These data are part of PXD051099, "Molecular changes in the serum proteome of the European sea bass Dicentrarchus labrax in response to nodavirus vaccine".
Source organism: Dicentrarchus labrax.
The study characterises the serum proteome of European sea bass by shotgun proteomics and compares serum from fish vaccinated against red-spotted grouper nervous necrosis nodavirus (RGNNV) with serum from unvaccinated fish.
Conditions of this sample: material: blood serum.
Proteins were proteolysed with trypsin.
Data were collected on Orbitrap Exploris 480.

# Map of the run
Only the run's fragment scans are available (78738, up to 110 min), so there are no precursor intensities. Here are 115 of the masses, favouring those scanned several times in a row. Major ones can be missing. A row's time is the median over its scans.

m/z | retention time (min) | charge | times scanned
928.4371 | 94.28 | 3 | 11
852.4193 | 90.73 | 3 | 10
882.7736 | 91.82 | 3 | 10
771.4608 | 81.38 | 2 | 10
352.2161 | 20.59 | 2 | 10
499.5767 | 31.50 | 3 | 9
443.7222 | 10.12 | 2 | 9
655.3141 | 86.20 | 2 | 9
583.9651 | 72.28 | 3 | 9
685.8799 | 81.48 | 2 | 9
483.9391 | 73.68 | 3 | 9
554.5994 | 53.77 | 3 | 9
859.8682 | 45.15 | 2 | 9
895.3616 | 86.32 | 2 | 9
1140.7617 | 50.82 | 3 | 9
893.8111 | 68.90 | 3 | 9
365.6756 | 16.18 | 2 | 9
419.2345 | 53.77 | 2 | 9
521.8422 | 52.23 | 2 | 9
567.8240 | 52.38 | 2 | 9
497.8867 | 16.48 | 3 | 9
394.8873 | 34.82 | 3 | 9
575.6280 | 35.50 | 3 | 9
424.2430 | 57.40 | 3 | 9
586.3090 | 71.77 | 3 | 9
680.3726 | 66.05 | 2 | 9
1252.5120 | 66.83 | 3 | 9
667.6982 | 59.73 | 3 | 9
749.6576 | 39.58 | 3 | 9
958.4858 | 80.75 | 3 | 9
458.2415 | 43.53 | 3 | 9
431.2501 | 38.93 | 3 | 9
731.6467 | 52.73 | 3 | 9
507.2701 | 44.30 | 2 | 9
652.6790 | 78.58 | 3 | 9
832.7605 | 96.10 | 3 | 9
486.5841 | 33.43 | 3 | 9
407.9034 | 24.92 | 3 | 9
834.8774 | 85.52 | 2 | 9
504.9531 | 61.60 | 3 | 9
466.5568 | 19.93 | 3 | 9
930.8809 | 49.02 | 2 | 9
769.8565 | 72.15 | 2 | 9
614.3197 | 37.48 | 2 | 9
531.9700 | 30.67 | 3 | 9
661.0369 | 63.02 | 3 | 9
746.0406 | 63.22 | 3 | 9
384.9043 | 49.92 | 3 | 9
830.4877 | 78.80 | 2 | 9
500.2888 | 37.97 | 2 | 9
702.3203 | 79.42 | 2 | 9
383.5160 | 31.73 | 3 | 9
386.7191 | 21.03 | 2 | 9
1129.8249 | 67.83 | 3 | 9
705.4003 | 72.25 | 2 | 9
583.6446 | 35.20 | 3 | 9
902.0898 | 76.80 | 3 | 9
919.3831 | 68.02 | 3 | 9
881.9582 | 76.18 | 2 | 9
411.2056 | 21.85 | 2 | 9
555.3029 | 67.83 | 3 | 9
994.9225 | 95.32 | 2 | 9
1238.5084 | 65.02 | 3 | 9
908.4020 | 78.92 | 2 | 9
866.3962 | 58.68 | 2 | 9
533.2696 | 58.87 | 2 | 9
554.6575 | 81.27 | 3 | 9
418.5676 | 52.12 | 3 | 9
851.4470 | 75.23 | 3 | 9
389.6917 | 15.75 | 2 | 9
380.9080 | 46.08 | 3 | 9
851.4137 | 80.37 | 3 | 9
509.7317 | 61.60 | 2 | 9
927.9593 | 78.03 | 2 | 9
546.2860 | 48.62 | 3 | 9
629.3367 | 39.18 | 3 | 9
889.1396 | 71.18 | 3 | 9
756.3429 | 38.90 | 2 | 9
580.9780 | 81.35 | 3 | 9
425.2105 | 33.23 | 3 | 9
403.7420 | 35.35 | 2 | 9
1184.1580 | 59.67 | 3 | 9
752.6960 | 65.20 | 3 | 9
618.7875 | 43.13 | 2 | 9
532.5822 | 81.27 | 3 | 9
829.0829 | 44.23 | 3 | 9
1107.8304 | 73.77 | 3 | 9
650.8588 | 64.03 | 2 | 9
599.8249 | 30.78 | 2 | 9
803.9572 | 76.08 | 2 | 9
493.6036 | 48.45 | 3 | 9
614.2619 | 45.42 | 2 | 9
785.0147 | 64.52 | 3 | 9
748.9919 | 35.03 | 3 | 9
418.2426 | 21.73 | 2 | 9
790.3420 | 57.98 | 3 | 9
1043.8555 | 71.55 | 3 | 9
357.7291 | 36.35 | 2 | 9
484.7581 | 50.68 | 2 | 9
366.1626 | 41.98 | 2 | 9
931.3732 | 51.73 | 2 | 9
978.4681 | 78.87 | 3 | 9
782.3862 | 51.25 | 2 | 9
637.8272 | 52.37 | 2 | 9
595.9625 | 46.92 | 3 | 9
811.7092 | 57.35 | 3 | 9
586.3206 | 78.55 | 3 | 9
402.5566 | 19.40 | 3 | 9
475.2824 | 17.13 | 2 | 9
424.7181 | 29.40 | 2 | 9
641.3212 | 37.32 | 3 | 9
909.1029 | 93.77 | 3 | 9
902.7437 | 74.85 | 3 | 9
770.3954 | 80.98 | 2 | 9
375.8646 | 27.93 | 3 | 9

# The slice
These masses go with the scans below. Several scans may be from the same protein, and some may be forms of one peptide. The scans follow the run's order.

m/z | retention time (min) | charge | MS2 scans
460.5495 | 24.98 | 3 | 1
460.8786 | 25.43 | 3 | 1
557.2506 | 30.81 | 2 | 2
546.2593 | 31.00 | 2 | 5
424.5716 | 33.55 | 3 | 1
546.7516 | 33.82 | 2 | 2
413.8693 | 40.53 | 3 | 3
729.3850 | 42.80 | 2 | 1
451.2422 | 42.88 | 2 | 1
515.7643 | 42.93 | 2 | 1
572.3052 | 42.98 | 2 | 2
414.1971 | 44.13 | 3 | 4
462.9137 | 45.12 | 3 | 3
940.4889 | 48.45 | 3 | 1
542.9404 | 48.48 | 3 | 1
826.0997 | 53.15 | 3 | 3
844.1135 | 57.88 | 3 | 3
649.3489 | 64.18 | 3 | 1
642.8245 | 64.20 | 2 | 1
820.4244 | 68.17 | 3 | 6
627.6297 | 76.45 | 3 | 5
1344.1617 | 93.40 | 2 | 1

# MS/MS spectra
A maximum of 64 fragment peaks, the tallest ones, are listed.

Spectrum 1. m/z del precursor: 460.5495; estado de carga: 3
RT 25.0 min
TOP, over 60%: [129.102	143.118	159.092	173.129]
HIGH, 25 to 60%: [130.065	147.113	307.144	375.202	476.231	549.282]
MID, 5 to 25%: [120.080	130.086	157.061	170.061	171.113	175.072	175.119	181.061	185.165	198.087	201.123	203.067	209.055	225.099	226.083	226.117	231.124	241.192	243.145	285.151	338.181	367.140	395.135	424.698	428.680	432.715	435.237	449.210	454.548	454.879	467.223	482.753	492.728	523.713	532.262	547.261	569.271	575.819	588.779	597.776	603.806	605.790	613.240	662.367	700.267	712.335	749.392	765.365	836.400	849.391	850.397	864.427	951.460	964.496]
Putative IDs:
1. QNWSDSINKC(+57.02)K - 0.99
Explained peaks: 129.10 [y1-H2O] | 159.09 [Imm-W] | 549.28 [y4] | 147.11 [y1] | 476.23 [y8 2+] | 307.14 [y2] | 375.20 [y6 2+] | 130.09 [y1-NH3] | 432.72 [y7 2+] | 700.27 [b6-H2O] | 613.24 [b5-H2O] | 951.46 [y8] | 749.39 [y6] | 569.27 [y9 2+] | 454.88 [precursor-NH3 3+] | 226.08 [b2-NH3] | 864.43 [y7] | 435.24 [y3] | 225.10 [b2-H2O] | 662.37 [y5] | 532.26 [y4-NH3] | 467.22 [y8-H2O 2+] | 454.55 [precursor-H2O 3+]

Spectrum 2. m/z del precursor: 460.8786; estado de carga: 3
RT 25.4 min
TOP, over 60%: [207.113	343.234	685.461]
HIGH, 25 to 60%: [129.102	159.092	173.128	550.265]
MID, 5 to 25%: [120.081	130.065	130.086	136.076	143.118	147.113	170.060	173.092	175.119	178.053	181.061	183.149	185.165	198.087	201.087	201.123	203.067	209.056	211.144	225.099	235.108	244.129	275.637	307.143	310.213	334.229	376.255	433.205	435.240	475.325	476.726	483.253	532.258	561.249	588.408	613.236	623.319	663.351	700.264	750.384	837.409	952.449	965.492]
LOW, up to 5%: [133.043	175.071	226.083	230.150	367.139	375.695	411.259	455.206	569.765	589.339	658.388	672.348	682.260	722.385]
Relative to scan 1, this peptide measures about 0.99 Da heavier. Shared peaks include that scan's y1, y2 and y3. Moved by the same mass, divided by the ion's charge: that scan's y4 to 550.27, y5 to 663.35, y6 to 750.38, y6 2+ to 375.70, y7 2+ to 433.21.
Putative IDs:
1. QNWSDSIN(+0.98)KC(+57.02)K - 0.99
Explained peaks: 129.10 [y1-H2O] | 550.27 [y4] | 159.09 [Imm-W] | 307.14 [y2] | 147.11 [y1] | 476.73 [y8 2+] | 130.09 [y1-NH3] | 435.24 [y3] | 613.24 [b5-H2O] | 700.26 [b6-H2O] | 225.10 [b2-H2O] | 663.35 [y5] | 952.45 [y8] | 433.21 [y7 2+] | 750.38 [y6] | 275.64 [y4 2+] | 532.26 [y4-H2O] | 561.25 [y9-NH3 2+] | 569.77 [y9 2+] | 455.21 [precursor-NH3 3+] | 375.70 [y6 2+] | 226.08 [b2-NH3] | 133.04 [Imm-C(cam)]

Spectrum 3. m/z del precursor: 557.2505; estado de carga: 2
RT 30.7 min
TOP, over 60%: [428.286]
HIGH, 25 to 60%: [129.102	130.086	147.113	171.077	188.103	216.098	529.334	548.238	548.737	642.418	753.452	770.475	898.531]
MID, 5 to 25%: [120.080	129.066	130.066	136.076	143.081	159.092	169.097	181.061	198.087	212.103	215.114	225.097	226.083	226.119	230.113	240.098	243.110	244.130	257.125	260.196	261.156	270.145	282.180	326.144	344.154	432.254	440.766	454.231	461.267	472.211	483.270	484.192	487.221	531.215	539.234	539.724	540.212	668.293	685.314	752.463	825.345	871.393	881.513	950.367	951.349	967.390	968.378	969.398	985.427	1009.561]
Putative IDs:
1. QNWSDSINK plus a sodium ion in place of a proton (+21.982 Da), site not determined - 0.90
Explained peaks: 548.74 [precursor-NH3 2+] | 147.11 [y1] | 129.10 [y1-H2O] | 130.09 [y1-NH3] | 871.39 [y7] | 159.09 [Imm-W] | 261.16 [y2] | 685.31 [y6] | 985.43 [y8] | 967.39 [b8] | 243.11 [b2] | 950.37 [b8-NH3] | 225.10 [b2-H2O] | 244.13 [y2-NH3] | 226.08 [b2-NH3] | 215.11 [a2] | 461.27 [y4] | 668.29 [y6-NH3]

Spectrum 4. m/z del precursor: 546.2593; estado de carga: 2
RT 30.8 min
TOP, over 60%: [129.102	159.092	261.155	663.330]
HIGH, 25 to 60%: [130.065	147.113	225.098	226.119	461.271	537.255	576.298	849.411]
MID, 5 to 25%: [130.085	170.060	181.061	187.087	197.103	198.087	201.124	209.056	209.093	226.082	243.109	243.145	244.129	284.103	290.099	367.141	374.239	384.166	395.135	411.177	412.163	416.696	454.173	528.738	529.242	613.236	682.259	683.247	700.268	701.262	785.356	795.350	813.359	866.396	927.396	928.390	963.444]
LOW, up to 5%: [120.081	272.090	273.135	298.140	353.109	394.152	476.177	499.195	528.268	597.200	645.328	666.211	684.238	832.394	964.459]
Relative to scan 3, this peptide measures about 21.98 Da lighter. The peaks in common include that scan's b2, y1, y2 and y4. Shifted by that mass: that scan's y6 to 663.33, y7 to 849.41, y8 to 963.44.
Putative IDs:
1. QNWSDSINK - 0.99
Explained peaks: 159.09 [Imm-W] | 663.33 [y6] | 261.16 [y2] | 129.10 [y1-H2O] | 537.26 [precursor-H2O 2+] | 849.41 [y7] | 576.30 [y5] | 461.27 [y4] | 147.11 [y1] | 225.10 [b2-H2O] | 226.08 [b2-NH3] | 244.13 [y2-NH3] | 243.11 [b2] | 700.27 [b6-H2O] | 130.09 [y1-NH3] | 613.24 [b5-H2O] | 416.70 [y7-NH3 2+] | 412.16 [b3-NH3] | 374.24 [y3] | 963.44 [y8] | 927.40 [b8-H2O] | 243.15 [y2-H2O] | 813.36 [b7-H2O] | 290.10 [internal SDS] | 411.18 [b3-H2O] | 201.12 [internal SI] | 476.18 [internal WSDS] | 499.20 [b4-NH3] | 272.09 [internal SDS-H2O]

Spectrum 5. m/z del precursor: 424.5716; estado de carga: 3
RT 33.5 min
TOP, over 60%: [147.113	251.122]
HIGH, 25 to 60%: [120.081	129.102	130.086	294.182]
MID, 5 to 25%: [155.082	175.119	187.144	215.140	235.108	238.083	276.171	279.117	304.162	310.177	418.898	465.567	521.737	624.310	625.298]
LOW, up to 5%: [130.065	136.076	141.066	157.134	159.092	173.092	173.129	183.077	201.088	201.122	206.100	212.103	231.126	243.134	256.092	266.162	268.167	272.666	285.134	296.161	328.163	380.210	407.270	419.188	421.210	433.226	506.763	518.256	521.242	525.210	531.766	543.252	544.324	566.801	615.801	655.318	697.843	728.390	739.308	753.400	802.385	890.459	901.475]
Putative IDs:
1. KLEEEVHFLK - 0.90
Explained peaks: 147.11 [y1] | 129.10 [y1-H2O] | 120.08 [Imm-F] | 130.09 [y1-NH3] | 418.90 [precursor-NH3 3+] | 506.76 [b8 2+] | 544.32 [y4] | 272.67 [y4 2+] | 901.48 [y7] | 407.27 [y3] | 728.39 [b6] | 433.23 [b7 2+]

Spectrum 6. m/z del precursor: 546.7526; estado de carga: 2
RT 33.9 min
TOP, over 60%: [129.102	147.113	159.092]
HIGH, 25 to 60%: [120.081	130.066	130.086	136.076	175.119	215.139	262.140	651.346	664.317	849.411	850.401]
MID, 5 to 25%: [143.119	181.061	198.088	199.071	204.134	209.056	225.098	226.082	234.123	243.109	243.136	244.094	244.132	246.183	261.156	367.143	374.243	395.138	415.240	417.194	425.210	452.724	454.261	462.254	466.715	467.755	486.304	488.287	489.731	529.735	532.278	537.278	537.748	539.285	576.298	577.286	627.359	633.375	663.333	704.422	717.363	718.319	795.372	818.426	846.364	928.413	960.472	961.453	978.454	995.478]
Against scan 4, the neutral mass is about 0.99 Da heavier. The peaks in common include scan 4's b2 and y1. Moved by the same mass: scan 4's y2 to 262.14, y4 to 462.25, y5 to 577.29, y6 to 664.32, y7 to 850.40.
Putative IDs:
1. QNWSDSIN(+0.98)K - 0.85
2. anything else - 0.15
Explained peaks: 129.10 [y1-H2O] | 159.09 [Imm-W] | 147.11 [y1] | 664.32 [y6] | 130.09 [y1-NH3] | 850.40 [y7] | 262.14 [y2] | 537.75 [precursor-H2O 2+] | 226.08 [b2-NH3] | 577.29 [y5] | 462.25 [y4] | 225.10 [b2-H2O] | 243.11 [b2] | 244.13 [y2-H2O] | 417.19 [y7-NH3 2+]

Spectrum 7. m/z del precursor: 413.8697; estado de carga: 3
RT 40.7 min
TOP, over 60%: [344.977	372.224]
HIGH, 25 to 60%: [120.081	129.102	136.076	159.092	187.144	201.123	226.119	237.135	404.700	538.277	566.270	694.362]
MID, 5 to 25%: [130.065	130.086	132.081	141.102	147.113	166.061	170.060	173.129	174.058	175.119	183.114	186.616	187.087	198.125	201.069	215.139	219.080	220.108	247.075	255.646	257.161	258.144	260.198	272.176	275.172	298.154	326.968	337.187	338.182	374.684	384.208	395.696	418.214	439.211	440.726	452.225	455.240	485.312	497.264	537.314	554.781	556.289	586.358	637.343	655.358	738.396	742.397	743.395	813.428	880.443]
Putative IDs:
1. MDLWKNNYR - 0.99
Explained peaks: 136.08 [Imm-Y] | 159.09 [Imm-W] | 566.27 [y4] | 694.36 [y5] | 440.73 [y6 2+] | 880.44 [y6] | 554.78 [y8 2+] | 175.12 [y1] | 247.08 [b2] | 452.23 [y3] | 219.08 [a2] | 497.26 [y7 2+] | 338.18 [y2]
Looks chimeric with: VHFATVTLPQK, 3+, precursor 414.24. Ions: 147.11 [y1] | 237.14 [b2] | 275.17 [y2] | 372.22 [y3] | 455.24 [b4] | 485.31 [y4] | 556.29 [b5] | 586.36 [y5] | 655.36 [b6]

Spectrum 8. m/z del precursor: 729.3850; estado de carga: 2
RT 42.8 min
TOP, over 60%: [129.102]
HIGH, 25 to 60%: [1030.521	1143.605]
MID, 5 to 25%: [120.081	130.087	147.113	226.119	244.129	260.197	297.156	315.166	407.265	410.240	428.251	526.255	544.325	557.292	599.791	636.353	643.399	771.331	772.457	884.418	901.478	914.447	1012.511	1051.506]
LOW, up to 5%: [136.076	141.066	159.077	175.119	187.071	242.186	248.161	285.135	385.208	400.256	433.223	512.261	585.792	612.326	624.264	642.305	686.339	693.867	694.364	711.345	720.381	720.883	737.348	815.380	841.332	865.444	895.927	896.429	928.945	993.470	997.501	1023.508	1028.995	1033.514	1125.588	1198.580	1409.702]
Compared with scan 5, this peptide measures about 186.06 Da heavier. Recurring here: scan 5's y1, y3, y4 and y7. Shifted by that mass, divided by the ion's charge: scan 5's b6 to 914.45 (b8 here), b7 2+ to 526.26 (b9 2+ here), b8 2+ to 599.79 (b10 2+ here).
Putative IDs:
1. ADKLEEEVHFLK - 0.99
Explained peaks: 129.10 [y1-H2O] | 1030.52 [y8] | 1143.61 [y9] | 428.25 [b4] | 147.11 [y1] | 901.48 [y7] | 544.33 [y4] | 120.08 [Imm-F] | 526.26 [b9 2+] | 410.24 [b4-H2O] | 260.20 [y2] | 407.27 [y3] | 636.35 [y10 2+] | 130.09 [y1-NH3] | 297.16 [b3-H2O] | 244.13 [internal DK] | 1012.51 [y8-H2O] | 315.17 [b3] | 599.79 [b10 2+] | 1051.51 [b9] | 914.45 [b8] | 643.40 [y5] | 557.29 [b5] | 1198.58 [b10] | 720.88 [precursor-H2O 2+ isotope] | 285.14 [internal HF] | 720.38 [precursor-H2O 2+] | 187.07 [b2] | 694.36 [y11 2+ isotope] | 693.87 [y11 2+] | 896.43 [b8-H2O] | 400.26 [a4] | 242.19 [y2-H2O] | 815.38 [b7] | 159.08 [a2] | 686.34 [b6] | 1023.51 [a9] | 1125.59 [y9-H2O]

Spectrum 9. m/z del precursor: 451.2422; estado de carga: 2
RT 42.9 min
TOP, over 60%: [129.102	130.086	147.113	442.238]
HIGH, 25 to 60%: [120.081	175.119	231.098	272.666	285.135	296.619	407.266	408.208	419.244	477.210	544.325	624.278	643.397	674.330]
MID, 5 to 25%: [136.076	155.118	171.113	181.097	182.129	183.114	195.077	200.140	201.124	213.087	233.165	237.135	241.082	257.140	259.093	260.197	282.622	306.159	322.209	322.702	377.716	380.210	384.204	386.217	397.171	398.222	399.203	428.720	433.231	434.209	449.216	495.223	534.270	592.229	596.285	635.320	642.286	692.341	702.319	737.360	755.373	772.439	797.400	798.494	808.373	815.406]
Compared with scan 5, the neutral mass is about 370.22 Da lighter. Recurring here: that scan's y1, y3, y4 and y4 2+.
Putative IDs:
1. EEVHFLK - 0.99
Explained peaks: 129.10 [y1-H2O] | 147.11 [y1] | 442.24 [precursor-H2O 2+] | 130.09 [y1-NH3] | 477.21 [b4-H2O] | 407.27 [y3] | 544.33 [y4] | 624.28 [b5-H2O] | 231.10 [a2] | 285.14 [internal HF] | 643.40 [y5] | 120.08 [Imm-F] | 272.67 [y4 2+] | 260.20 [y2] | 259.09 [b2] | 384.20 [internal VHF] | 241.08 [b2-H2O] | 237.14 [internal VH] | 737.36 [b6-H2O] | 495.22 [b4] | 257.14 [internal HF-CO] | 642.29 [b5] | 772.44 [y6] | 755.37 [b6] | 377.72 [y6-H2O 2+] | 398.22 [internal HFL]

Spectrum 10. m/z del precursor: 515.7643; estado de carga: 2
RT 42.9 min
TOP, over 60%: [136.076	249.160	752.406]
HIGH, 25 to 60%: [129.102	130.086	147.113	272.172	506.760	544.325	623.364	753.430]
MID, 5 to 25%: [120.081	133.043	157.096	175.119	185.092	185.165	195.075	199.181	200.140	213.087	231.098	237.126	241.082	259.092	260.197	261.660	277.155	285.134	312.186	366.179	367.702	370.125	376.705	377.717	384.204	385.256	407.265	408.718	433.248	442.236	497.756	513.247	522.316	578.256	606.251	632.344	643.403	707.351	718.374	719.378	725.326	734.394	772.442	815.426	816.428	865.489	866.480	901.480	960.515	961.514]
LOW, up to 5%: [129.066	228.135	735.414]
Compared with scan 9, this peptide measures about 129.04 Da heavier. Shared peaks include that scan's b2, y1, y2, y3, y4 and y6.
Putative IDs:
1. EEEVHFLK - 0.99
Explained peaks: 147.11 [y1] | 129.10 [y1-H2O] | 506.76 [precursor-H2O 2+] | 544.33 [y4] | 130.09 [y1-NH3] | 120.08 [Imm-F] | 606.25 [b5-H2O] | 231.10 [a2] | 407.27 [y3] | 241.08 [b2-H2O] | 772.44 [y6] | 260.20 [y2] | 370.13 [b3-H2O] | 259.09 [b2] | 377.72 [y6-H2O 2+] | 442.24 [y7-H2O 2+] | 384.20 [internal VHF] | 901.48 [y7] | 513.25 [internal EVHF] | 366.18 [internal EVH]

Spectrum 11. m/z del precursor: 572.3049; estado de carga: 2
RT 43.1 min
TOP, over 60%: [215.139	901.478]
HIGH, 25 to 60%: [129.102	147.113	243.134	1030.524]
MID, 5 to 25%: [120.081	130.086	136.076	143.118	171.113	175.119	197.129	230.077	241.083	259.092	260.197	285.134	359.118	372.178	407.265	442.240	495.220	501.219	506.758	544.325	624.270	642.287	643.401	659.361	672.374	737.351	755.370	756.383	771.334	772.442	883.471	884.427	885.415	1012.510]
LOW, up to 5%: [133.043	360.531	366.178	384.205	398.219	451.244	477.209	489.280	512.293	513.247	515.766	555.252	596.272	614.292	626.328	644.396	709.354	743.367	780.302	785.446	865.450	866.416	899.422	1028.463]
Compared with scan 10, this peptide measures about 113.08 Da heavier. Shared peaks include that scan's y1, y2, y3, y4, y6 and y7. Moved by the same mass: scan 10's b2 to 372.18 (b3 here).
Putative IDs:
1. LEEEVHFLK - 0.99
Explained peaks: 215.14 [a2] | 901.48 [y7] | 243.13 [b2] | 1030.52 [y8] | 129.10 [y1-H2O] | 147.11 [y1] | 544.33 [y4] | 772.44 [y6] | 120.08 [Imm-F] | 506.76 [y8-H2O 2+] | 407.27 [y3] | 884.43 [b7] | 643.40 [y5] | 883.47 [y7-H2O] | 130.09 [y1-NH3] | 495.22 [internal EEVH] | 260.20 [y2] | 442.24 [y7-H2O 2+] | 285.13 [internal HF] | 1012.51 [y8-H2O] | 737.35 [b6] | 259.09 [internal EE] | 501.22 [b4] | 241.08 [internal EE-H2O] | 372.18 [b3] | 513.25 [internal EVHF] | 384.21 [internal VHF] | 366.18 [internal EVH] | 451.24 [y7 2+] | 866.42 [b7-H2O] | 398.22 [internal HFL] | 709.35 [a6] | 515.77 [y8 2+]

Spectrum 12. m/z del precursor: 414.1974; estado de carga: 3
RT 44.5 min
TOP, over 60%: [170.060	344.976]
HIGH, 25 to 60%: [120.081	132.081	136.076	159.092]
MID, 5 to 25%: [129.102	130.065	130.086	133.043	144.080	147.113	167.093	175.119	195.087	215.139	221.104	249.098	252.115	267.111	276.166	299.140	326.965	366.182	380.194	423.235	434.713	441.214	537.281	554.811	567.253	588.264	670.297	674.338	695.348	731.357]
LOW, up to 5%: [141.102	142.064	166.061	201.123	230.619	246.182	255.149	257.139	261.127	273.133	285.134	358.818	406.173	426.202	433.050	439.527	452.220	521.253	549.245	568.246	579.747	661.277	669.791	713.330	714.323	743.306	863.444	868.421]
Against scan 7, this peptide measures about 0.98 Da heavier. Shared peaks include scan 7's y1 and y3. Shifted by that mass, divided by the ion's charge: scan 7's y4 to 567.25, y5 to 695.35, y6 2+ to 441.21.
Putative IDs:
1. MDLWKN(+0.98)NYR - 0.65
2. anything else - 0.35
Explained peaks: 136.08 [Imm-Y] | 159.09 [Imm-W] | 175.12 [y1] | 567.25 [y4] | 441.21 [y6 2+] | 674.34 [b5] | 695.35 [y5] | 452.22 [y3] | 549.25 [y4-H2O]

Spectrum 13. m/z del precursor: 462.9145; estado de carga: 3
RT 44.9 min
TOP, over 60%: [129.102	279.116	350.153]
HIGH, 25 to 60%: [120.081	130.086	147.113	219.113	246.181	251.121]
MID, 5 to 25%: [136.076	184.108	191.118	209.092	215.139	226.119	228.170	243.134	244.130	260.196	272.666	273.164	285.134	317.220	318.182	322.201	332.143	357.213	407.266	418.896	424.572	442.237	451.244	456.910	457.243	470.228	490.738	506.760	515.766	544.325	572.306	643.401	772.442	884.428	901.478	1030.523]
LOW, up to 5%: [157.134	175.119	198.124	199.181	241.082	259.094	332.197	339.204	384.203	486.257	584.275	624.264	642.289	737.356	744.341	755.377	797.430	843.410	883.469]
Compared with scan 8, the neutral mass is about 71.03 Da lighter. Shared peaks include scan 8's y1, y2, y3, y4, y7 and y8. Moved by the same mass: that scan's b3 to 244.13 (b2 here), b4 to 357.21 (b3 here), b5 to 486.26 (b4 here), b7 to 744.34 (b6 here), b8 to 843.41 (b7 here).
Putative IDs:
1. DKLEEEVHFLK - 0.99
Explained peaks: 129.10 [y1-H2O] | 147.11 [y1] | 120.08 [Imm-F] | 130.09 [y1-NH3] | 226.12 [b2-H2O] | 544.33 [y4] | 901.48 [y7] | 407.27 [y3] | 506.76 [y8-H2O 2+] | 272.67 [y4 2+] | 244.13 [b2] | 1030.52 [y8] | 572.31 [y9 2+] | 424.57 [y10 3+] | 260.20 [y2] | 490.74 [b8 2+] | 772.44 [y6] | 457.24 [precursor-NH3 3+] | 322.20 [y5 2+] | 357.21 [b3] | 442.24 [y7-H2O 2+] | 451.24 [y7 2+] | 515.77 [y8 2+] | 456.91 [precursor-H2O 3+] | 339.20 [b3-H2O] | 843.41 [b7] | 744.34 [b6] | 384.20 [internal VHF] | 486.26 [b4] | 883.47 [y7-H2O]

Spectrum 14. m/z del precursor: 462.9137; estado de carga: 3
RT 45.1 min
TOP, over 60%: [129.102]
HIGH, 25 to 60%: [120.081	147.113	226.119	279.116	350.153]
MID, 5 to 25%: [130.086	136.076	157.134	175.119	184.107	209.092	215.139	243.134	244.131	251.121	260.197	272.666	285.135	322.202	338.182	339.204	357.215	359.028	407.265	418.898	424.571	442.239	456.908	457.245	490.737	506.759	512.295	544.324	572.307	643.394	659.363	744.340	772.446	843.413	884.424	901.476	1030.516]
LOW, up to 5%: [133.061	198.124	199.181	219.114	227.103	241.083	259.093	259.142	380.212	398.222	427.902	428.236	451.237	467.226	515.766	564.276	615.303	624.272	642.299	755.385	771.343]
The same precursor as scan 13 and at about the same time. Shared peaks include scan 13's y5 2+, y6, y7, y7 2+, y8, y8 2+, y9 2+ and y10 3+.
Putative IDs:
1. DKLEEEVHFLK - 0.99
Explained peaks: 129.10 [y1-H2O] | 147.11 [y1] | 120.08 [Imm-F] | 226.12 [b2-H2O] | 215.14 [internal LE-CO] | 544.32 [y4] | 130.09 [y1-NH3] | 901.48 [y7] | 506.76 [y8-H2O 2+] | 407.27 [y3] | 272.67 [y4 2+] | 244.13 [b2] | 243.13 [internal LE] | 1030.52 [y8] | 572.31 [y9 2+] | 285.14 [internal HF] | 772.45 [y6] | 424.57 [y10 3+] | 643.39 [y5] | 490.74 [b8 2+] | 260.20 [y2] | 322.20 [y5 2+] | 457.25 [precursor-NH3 3+] | 339.20 [b3-H2O] | 442.24 [y7-H2O 2+] | 843.41 [b7] | 744.34 [b6] | 357.22 [b3] | 456.91 [precursor-H2O 3+] | 515.77 [y8 2+] | 227.10 [b2-NH3] | 564.28 [b9 2+] | 259.09 [internal EE] | 398.22 [internal HFL] | 451.24 [y7 2+] | 241.08 [internal EE-H2O] | 615.30 [b5]

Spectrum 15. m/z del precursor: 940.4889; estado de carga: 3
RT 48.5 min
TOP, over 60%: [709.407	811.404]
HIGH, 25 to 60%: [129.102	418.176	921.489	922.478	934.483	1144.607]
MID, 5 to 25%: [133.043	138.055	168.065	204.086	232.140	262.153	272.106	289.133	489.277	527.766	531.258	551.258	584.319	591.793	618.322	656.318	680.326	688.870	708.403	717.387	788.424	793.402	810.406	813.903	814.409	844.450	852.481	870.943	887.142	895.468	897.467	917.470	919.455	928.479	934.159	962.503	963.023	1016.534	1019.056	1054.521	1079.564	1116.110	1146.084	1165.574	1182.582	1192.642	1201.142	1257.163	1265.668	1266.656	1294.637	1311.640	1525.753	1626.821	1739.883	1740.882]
Putative IDs:
1. C(+57.02)KEIGGHLAILTTIEQHEAVEKEGR picked at isotope +1 - 0.99
Explained peaks: 934.48 [precursor-NH3 3+] | 1144.61 [y21 2+] | 418.18 [b3] | 1054.52 [y9] | 917.47 [y8] | 1201.14 [y22 2+] | 289.13 [b2] | 1265.67 [y23 2+] | 788.42 [y7] | 232.14 [y2] | 1311.64 [y11] | 1019.06 [y18 2+] | 531.26 [b4] | 934.16 [precursor-H2O 3+] | 1182.58 [y10] | 962.50 [y17 2+] | 272.11 [b2-NH3] | 527.77 [y9 2+] | 618.32 [y5] | 717.39 [y6] | 1626.82 [y14] | 1079.56 [b10] | 814.41 [y14 2+ isotope] | 1116.11 [y20 2+] | 1257.16 [y23-NH3 2+] | 489.28 [y4] | 688.87 [b13-H2O 2+] | 1740.88 [y15 isotope] | 1192.64 [b11] | 813.90 [y14 2+] | 1525.75 [y13] | 591.79 [y10 2+] | 1165.57 [b21 2+] | 133.04 [a1] | 656.32 [y11 2+] | 1739.88 [y15]

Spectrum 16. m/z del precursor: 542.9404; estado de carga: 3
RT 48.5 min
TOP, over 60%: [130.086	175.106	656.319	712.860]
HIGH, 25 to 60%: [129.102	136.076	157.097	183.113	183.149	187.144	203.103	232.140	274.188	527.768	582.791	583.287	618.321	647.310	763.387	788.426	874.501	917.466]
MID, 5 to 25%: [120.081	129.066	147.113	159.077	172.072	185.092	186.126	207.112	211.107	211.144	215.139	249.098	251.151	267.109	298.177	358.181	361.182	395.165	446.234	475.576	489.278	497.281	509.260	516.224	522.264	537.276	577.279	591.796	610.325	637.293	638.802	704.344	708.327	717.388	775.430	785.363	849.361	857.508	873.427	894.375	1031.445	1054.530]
Putative IDs:
1. TTIEQHEAVEKEGR - 0.99
Explained peaks: 712.86 [y12 2+] | 656.32 [y11 2+] | 175.11 [a2] | 583.29 [y10-NH3 2+] | 917.47 [y8] | 788.43 [y7] | 527.77 [y9 2+] | 203.10 [b2] | 647.31 [y11-H2O 2+] | 618.32 [y5] | 232.14 [y2] | 187.14 [internal TI-CO] | 763.39 [y13 2+] | 582.79 [y10-H2O 2+] | 489.28 [y4] | 1054.53 [y9] | 717.39 [y6] | 185.09 [b2-H2O] | 591.80 [y10 2+] | 361.18 [y3] | 215.14 [internal TI] | 475.58 [y12 3+] | 509.26 [y13 3+] | 298.18 [b3-H2O] | 267.11 [internal HE] | 249.10 [internal HE-H2O] | 395.17 [internal EQH] | 704.34 [y12-NH3 2+]

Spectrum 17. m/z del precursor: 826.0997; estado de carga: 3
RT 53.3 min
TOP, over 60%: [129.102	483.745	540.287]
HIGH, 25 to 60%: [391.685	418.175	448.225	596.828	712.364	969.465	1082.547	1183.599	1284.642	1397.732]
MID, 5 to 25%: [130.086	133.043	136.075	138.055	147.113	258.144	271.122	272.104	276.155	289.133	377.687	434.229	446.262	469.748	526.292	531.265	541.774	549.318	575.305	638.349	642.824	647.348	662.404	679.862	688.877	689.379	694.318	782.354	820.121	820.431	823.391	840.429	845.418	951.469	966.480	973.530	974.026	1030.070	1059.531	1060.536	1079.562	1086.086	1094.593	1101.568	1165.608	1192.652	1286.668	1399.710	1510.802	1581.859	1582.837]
Putative IDs:
1. C(+57.02)KEIGGHLAILTTIEQHEAVEK - 0.99
Explained peaks: 483.75 [b9 2+] | 129.10 [y1-H2O] | 540.29 [b10 2+] | 1284.64 [y11] | 969.47 [y8] | 1397.73 [y12] | 1183.60 [y10] | 391.69 [b7 2+] | 448.23 [b8 2+] | 1082.55 [y9] | 418.18 [b3] | 596.83 [b11 2+] | 712.36 [y6] | 147.11 [y1] | 289.13 [b2] | 820.43 [precursor-NH3 3+] | 276.16 [y2] | 1094.59 [y20 2+] | 974.03 [y18 2+ isotope] | 840.43 [y7] | 1510.80 [y13] | 446.26 [y4] | 1581.86 [y14] | 966.48 [b9] | 638.35 [b12-H2O 2+] | 272.10 [b2-NH3] | 258.14 [y2-H2O] | 1079.56 [b10] | 531.27 [b4] | 782.35 [b7] | 133.04 [a1] | 271.12 [b2-H2O] | 973.53 [y18 2+] | 1030.07 [y19 2+] | 575.31 [y5] | 642.82 [y11 2+] | 823.39 [y7-NH3] | 689.38 [b13-H2O 2+ isotope] | 130.09 [y1-NH3] | 1086.09 [y20-NH3 2+] | 688.88 [b13-H2O 2+] | 1165.61 [b21 2+] | 647.35 [b12 2+] | 951.47 [y8-H2O] | 541.77 [y9 2+] | 1192.65 [b11]

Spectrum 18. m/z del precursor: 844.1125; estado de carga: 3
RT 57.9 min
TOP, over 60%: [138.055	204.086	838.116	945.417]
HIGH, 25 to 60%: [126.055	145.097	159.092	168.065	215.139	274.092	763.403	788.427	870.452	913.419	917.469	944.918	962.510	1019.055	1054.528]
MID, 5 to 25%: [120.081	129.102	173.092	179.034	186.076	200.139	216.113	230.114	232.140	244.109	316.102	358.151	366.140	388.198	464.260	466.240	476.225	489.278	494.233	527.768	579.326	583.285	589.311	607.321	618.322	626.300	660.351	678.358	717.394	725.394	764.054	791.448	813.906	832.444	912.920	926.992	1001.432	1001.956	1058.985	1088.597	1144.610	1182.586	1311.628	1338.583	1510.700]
Against scan 16, this peptide measures about 903.52 Da heavier. Shared peaks include scan 16's y2, y4, y5, y6, y7, y8, y9 and y9 2+.
Putative IDs:
1. EIGGHLAILTTIEQHEAVEKEGR - 0.99
Explained peaks: 838.12 [precursor-H2O 3+] | 962.51 [y17 2+] | 788.43 [y7] | 917.47 [y8] | 215.14 [a2] | 1054.53 [y9] | 1019.06 [y18 2+] | 763.40 [y21 3+] | 870.45 [y15 2+] | 926.99 [y16 2+] | 494.23 [b5] | 232.14 [y2] | 476.23 [b5-H2O] | 607.32 [b6] | 678.36 [b7] | 1311.63 [y11] | 527.77 [y9 2+] | 813.91 [y14 2+] | 791.45 [b8] | 1144.61 [y21 2+] | 1182.59 [y10] | 717.39 [y6] | 466.24 [a5] | 618.32 [y5] | 489.28 [y4] | 583.29 [y10-NH3 2+] | 579.33 [a6] | 589.31 [b6-H2O] | 660.35 [b7-H2O]

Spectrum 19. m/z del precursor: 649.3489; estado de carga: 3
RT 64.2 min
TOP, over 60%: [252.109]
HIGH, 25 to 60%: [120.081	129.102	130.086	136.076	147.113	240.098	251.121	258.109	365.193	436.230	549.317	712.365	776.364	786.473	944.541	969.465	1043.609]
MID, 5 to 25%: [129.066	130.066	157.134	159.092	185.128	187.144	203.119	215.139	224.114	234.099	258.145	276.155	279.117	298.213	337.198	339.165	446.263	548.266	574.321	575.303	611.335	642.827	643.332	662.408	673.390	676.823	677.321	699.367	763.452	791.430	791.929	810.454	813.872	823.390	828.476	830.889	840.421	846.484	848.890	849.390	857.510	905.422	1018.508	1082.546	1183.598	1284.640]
Relative to scan 17, the neutral mass is about 530.25 Da lighter. The peaks in common include scan 17's y5, y6, y7, y8, y9, y10, y11 and y11 2+. Moved by the same mass: that scan's b7 to 252.11 (b3 here), b9 to 436.23 (b5 here), b10 to 549.32 (b6 here).
Putative IDs:
1. GGHLAILTTIEQHEAVEK - 0.99
Explained peaks: 252.11 [b3] | 147.11 [y1] | 129.10 [y1-H2O] | 969.47 [y8] | 436.23 [b5] | 240.10 [internal EQ-H2O] | 549.32 [b6] | 365.19 [b4] | 258.11 [internal EQ] | 130.09 [y1-NH3] | 712.37 [y6] | 157.13 [internal LA-CO] | 185.13 [internal LA] | 130.07 [y2-NH3 2+] | 840.42 [y7] | 234.10 [b3-H2O] | 1183.60 [y10] | 1284.64 [y11] | 1082.55 [y9] | 258.15 [y2-H2O] | 823.39 [y7-NH3] | 276.16 [y2] | 337.20 [a4] | 643.33 [y11 2+ isotope] | 575.30 [y5] | 642.83 [y11 2+] | 791.93 [y14 2+ isotope] | 699.37 [y12 2+] | 791.43 [y14 2+] | 846.48 [b9-H2O] | 215.14 [internal LT] | 224.11 [a3] | 446.26 [y4] | 187.14 [internal LT-CO] | 298.21 [internal LAI] | 763.45 [b8] | 611.34 [y16 3+]

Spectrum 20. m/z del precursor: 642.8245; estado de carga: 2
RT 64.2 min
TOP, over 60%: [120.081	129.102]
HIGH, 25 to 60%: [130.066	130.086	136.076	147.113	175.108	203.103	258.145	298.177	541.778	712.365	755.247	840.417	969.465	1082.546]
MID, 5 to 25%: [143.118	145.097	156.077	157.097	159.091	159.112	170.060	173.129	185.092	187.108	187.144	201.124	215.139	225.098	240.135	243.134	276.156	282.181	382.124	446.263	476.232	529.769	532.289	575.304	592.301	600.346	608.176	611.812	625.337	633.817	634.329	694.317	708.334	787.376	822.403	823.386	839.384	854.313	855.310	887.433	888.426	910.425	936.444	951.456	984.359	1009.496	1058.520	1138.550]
Compared with scan 16, this peptide measures about 342.16 Da lighter. Shared peaks include scan 16's b2. Moved by the same mass: that scan's y4 to 147.11 (y1 here), y5 to 276.16 (y2 here), y7 to 446.26 (y4 here), y8 to 575.30 (y5 here), y9 to 712.37 (y6 here).
Putative IDs:
1. TTIEQHEAVEK - 0.99
Explained peaks: 129.10 [y1-H2O] | 969.47 [y8] | 147.11 [y1] | 130.09 [y1-NH3] | 203.10 [b2] | 712.37 [y6] | 1082.55 [y9] | 175.11 [a2] | 541.78 [y9 2+] | 840.42 [y7] | 298.18 [b3-H2O] | 258.15 [y2-H2O] | 185.09 [b2-H2O] | 823.39 [y7-NH3] | 276.16 [y2] | 243.13 [internal IE] | 575.30 [y5] | 910.43 [b8] | 215.14 [internal TI] | 592.30 [y10 2+] | 1009.50 [b9] | 633.82 [precursor-H2O 2+] | 476.23 [y8-H2O 2+] | 446.26 [y4] | 839.38 [b7] | 187.14 [internal TI-CO] | 951.46 [y8-H2O] | 1138.55 [b10] | 822.40 [y7-H2O]

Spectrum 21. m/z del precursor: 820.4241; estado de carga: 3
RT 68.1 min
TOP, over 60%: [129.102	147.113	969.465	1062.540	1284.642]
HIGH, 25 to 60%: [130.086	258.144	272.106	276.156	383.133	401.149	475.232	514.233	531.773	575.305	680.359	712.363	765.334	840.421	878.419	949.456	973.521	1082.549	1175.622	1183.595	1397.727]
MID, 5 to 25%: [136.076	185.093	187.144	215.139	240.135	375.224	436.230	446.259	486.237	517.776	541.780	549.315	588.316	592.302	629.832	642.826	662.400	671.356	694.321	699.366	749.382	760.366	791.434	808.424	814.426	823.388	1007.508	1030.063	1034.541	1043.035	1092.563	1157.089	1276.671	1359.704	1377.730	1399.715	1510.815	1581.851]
Against scan 17, the neutral mass is about 17.03 Da lighter. Recurring here: scan 17's y10, y11, y11 2+, y12, y13, y14, y18 2+ and y19 2+. Moved by the same mass: that scan's b2 to 272.11, b3 to 401.15, b4 to 514.23, b7 to 765.33, b9 to 949.46.
Putative IDs:
1. C(+39.99)KEIGGHLAILTTIEQHEAVEK - 0.75
2. anything else - 0.25
Explained peaks: 969.47 [y8] | 129.10 [y1-H2O] | 1062.54 [b10] | 1284.64 [y11] | 147.11 [y1] | 949.46 [b9] | 712.36 [y6] | 1183.60 [y10] | 1082.55 [y9] | 401.15 [b3] | 475.23 [b9 2+] | 531.77 [b10 2+] | 973.52 [y18 2+] | 840.42 [y7] | 1175.62 [b11] | 130.09 [y1-NH3] | 1397.73 [y12] | 276.16 [y2] | 272.11 [b2] | 680.36 [b13-H2O 2+] | 878.42 [b8] | 765.33 [b7] | 258.14 [y2-H2O] | 575.31 [y5] | 514.23 [b4] | 446.26 [y4] | 642.83 [y11 2+] | 1007.51 [b18 2+] | 1043.04 [b19 2+] | 823.39 [y7-NH3] | 215.14 [internal LT] | 588.32 [b11 2+] | 1092.56 [b20 2+] | 814.43 [precursor-H2O 3+] | 486.24 [a4] | 629.83 [b12-H2O 2+] | 1030.06 [y19 2+] | 592.30 [y10 2+] | 187.14 [internal LT-CO] | 541.78 [y9 2+] | 1157.09 [b21 2+] | 699.37 [y12 2+] | 1377.73 [b13] | 375.22 [y3] | 1359.70 [b13-H2O] | 1510.82 [y13] | 1034.54 [a10] | 1276.67 [b12] | 791.43 [y14 2+] | 1581.85 [y14]

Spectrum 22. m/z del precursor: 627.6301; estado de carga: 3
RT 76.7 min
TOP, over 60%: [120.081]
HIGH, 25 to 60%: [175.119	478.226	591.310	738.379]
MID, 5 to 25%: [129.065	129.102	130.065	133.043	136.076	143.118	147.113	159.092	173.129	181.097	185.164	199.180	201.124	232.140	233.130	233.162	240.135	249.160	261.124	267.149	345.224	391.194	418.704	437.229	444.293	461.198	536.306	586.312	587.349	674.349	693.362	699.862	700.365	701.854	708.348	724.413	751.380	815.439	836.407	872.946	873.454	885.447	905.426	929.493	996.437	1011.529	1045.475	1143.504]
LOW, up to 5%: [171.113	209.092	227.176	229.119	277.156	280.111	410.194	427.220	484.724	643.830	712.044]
Putative IDs:
1. WLHVGDQC(+57.02)FFLSTDR - 0.99
Explained peaks: 120.08 [Imm-F] | 478.23 [y4] | 591.31 [y5] | 738.38 [y6] | 175.12 [y1] | 885.45 [y7] | 133.04 [Imm-C(cam)] | 996.44 [b8] | 836.41 [b7] | 159.09 [Imm-W] | 1143.50 [b9] | 437.23 [b3] | 201.12 [internal LS] | 391.19 [y3] | 173.13 [internal LS-CO] | 708.35 [b6] | 1045.48 [y8] | 418.70 [b7 2+] | 461.20 [y4-NH3] | 410.19 [b7-NH3 2+]

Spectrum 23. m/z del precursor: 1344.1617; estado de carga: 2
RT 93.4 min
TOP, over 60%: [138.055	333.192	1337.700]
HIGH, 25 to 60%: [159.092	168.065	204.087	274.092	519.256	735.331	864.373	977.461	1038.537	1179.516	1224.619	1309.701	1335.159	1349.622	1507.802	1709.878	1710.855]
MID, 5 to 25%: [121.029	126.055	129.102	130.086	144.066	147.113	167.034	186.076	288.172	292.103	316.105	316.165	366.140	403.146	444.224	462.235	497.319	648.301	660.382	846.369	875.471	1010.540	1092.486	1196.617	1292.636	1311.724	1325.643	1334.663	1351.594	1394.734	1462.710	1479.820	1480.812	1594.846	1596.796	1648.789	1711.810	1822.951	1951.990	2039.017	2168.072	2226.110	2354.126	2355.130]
Putative IDs:
1. RIGGLYTNYWIGLSDIESEGEWK picked at isotope +1 - 0.99
Explained peaks: 333.19 [y2] | 1337.70 [b11] | 519.26 [y4] | 735.33 [y6] | 1335.16 [precursor-NH3 2+] | 1349.62 [y12] | 1709.88 [b15] | 159.09 [Imm-W] | 1224.62 [b10] | 977.46 [y8] | 1507.80 [b13] | 864.37 [y7] | 1179.52 [y10] | 1309.70 [a11] | 1038.54 [b9] | 2355.13 [b21 isotope] | 1951.99 [b17] | 1462.71 [y13] | 1334.66 [precursor-H2O 2+] | 147.11 [y1] | 1394.73 [b12] | 648.30 [y5] | 2168.07 [b19] | 2354.13 [b21] | 1822.95 [b16] | 1594.85 [b14] | 1092.49 [y9] | 129.10 [y1-H2O] | 1010.54 [a9] | 875.47 [b8] | 316.17 [y2-NH3] | 660.38 [b6] | 1648.79 [y14] | 1196.62 [a10] | 1480.81 [a13 isotope] | 130.09 [y1-NH3] | 403.15 [internal ESEG] | 1479.82 [a13] | 497.32 [b5] | 2039.02 [b18] | 462.24 [y3] | 444.22 [y3-H2O] | 846.37 [y7-H2O]

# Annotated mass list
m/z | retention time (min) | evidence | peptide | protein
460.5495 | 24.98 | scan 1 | QNWSDSINKC(+57.02)K | C-type lectin domain-containing protein (A0A8C4DX03)
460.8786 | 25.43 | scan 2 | QNWSDSIN(+0.98)KC(+57.02)K | C-type lectin domain-containing protein (A0A8C4DX03)
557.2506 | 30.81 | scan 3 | QNWSDSINK + a sodium ion in place of a proton (+21.982 Da) (site open) | C-type lectin domain-containing protein (A0A8C4DX03)
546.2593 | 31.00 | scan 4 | QNWSDSINK | C-type lectin domain-containing protein (A0A8C4DX03)
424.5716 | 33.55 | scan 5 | KLEEEVHFLK | C-type lectin domain-containing protein (A0A8C4DX03)
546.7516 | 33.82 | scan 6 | QNWSDSIN(+0.98)K | C-type lectin domain-containing protein (A0A8C4DX03)
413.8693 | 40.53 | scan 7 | MDLWKNNYR | C-type lectin domain-containing protein (A0A8C4DX03)
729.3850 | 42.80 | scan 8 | ADKLEEEVHFLK | C-type lectin domain-containing protein (A0A8C4DX03)
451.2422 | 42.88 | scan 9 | EEVHFLK | C-type lectin domain-containing protein (A0A8C4DX03)
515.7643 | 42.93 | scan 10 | EEEVHFLK | C-type lectin domain-containing protein (A0A8C4DX03)
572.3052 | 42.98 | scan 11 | LEEEVHFLK | C-type lectin domain-containing protein (A0A8C4DX03)
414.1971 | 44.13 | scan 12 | MDLWKN(+0.98)NYR (uncertain) | C-type lectin domain-containing protein (A0A8C4DX03), if the peptide is right
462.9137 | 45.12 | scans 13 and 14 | DKLEEEVHFLK | C-type lectin domain-containing protein (A0A8C4DX03)
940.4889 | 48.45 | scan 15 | C(+57.02)KEIGGHLAILTTIEQHEAVEKEGR picked at isotope +1 | C-type lectin domain-containing protein (A0A8C4DX03)
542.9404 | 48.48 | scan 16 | TTIEQHEAVEKEGR | C-type lectin domain-containing protein (A0A8C4DX03)
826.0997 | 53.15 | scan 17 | C(+57.02)KEIGGHLAILTTIEQHEAVEK | C-type lectin domain-containing protein (A0A8C4DX03)
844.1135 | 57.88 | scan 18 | EIGGHLAILTTIEQHEAVEKEGR | C-type lectin domain-containing protein (A0A8C4DX03)
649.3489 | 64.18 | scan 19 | GGHLAILTTIEQHEAVEK | C-type lectin domain-containing protein (A0A8C4DX03)
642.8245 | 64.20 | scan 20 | TTIEQHEAVEK | C-type lectin domain-containing protein (A0A8C4DX03)
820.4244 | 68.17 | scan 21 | C(+39.99)KEIGGHLAILTTIEQHEAVEK (uncertain) | C-type lectin domain-containing protein (A0A8C4DX03), if the peptide is right
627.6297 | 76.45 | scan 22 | WLHVGDQC(+57.02)FFLSTDR | C-type lectin domain-containing protein (A0A8C4DX03)
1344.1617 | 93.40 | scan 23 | RIGGLYTNYWIGLSDIESEGEWK picked at isotope +1 | C-type lectin domain-containing protein (A0A8C4DX03)

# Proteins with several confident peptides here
- Scans 1, 2, 3, 4, 5, 6, 7, 8, 9, 10, 11, 13, 14, 15, 16, 17, 18, 19, 20, 22 and 23: 17 peptides of C-type lectin domain-containing protein (LOC127366840, A0A8C4DX03). These scans cover residues 31-42, 45-53 and 80-151 of its 214 residues. Scans 12 and 21 may belong here too.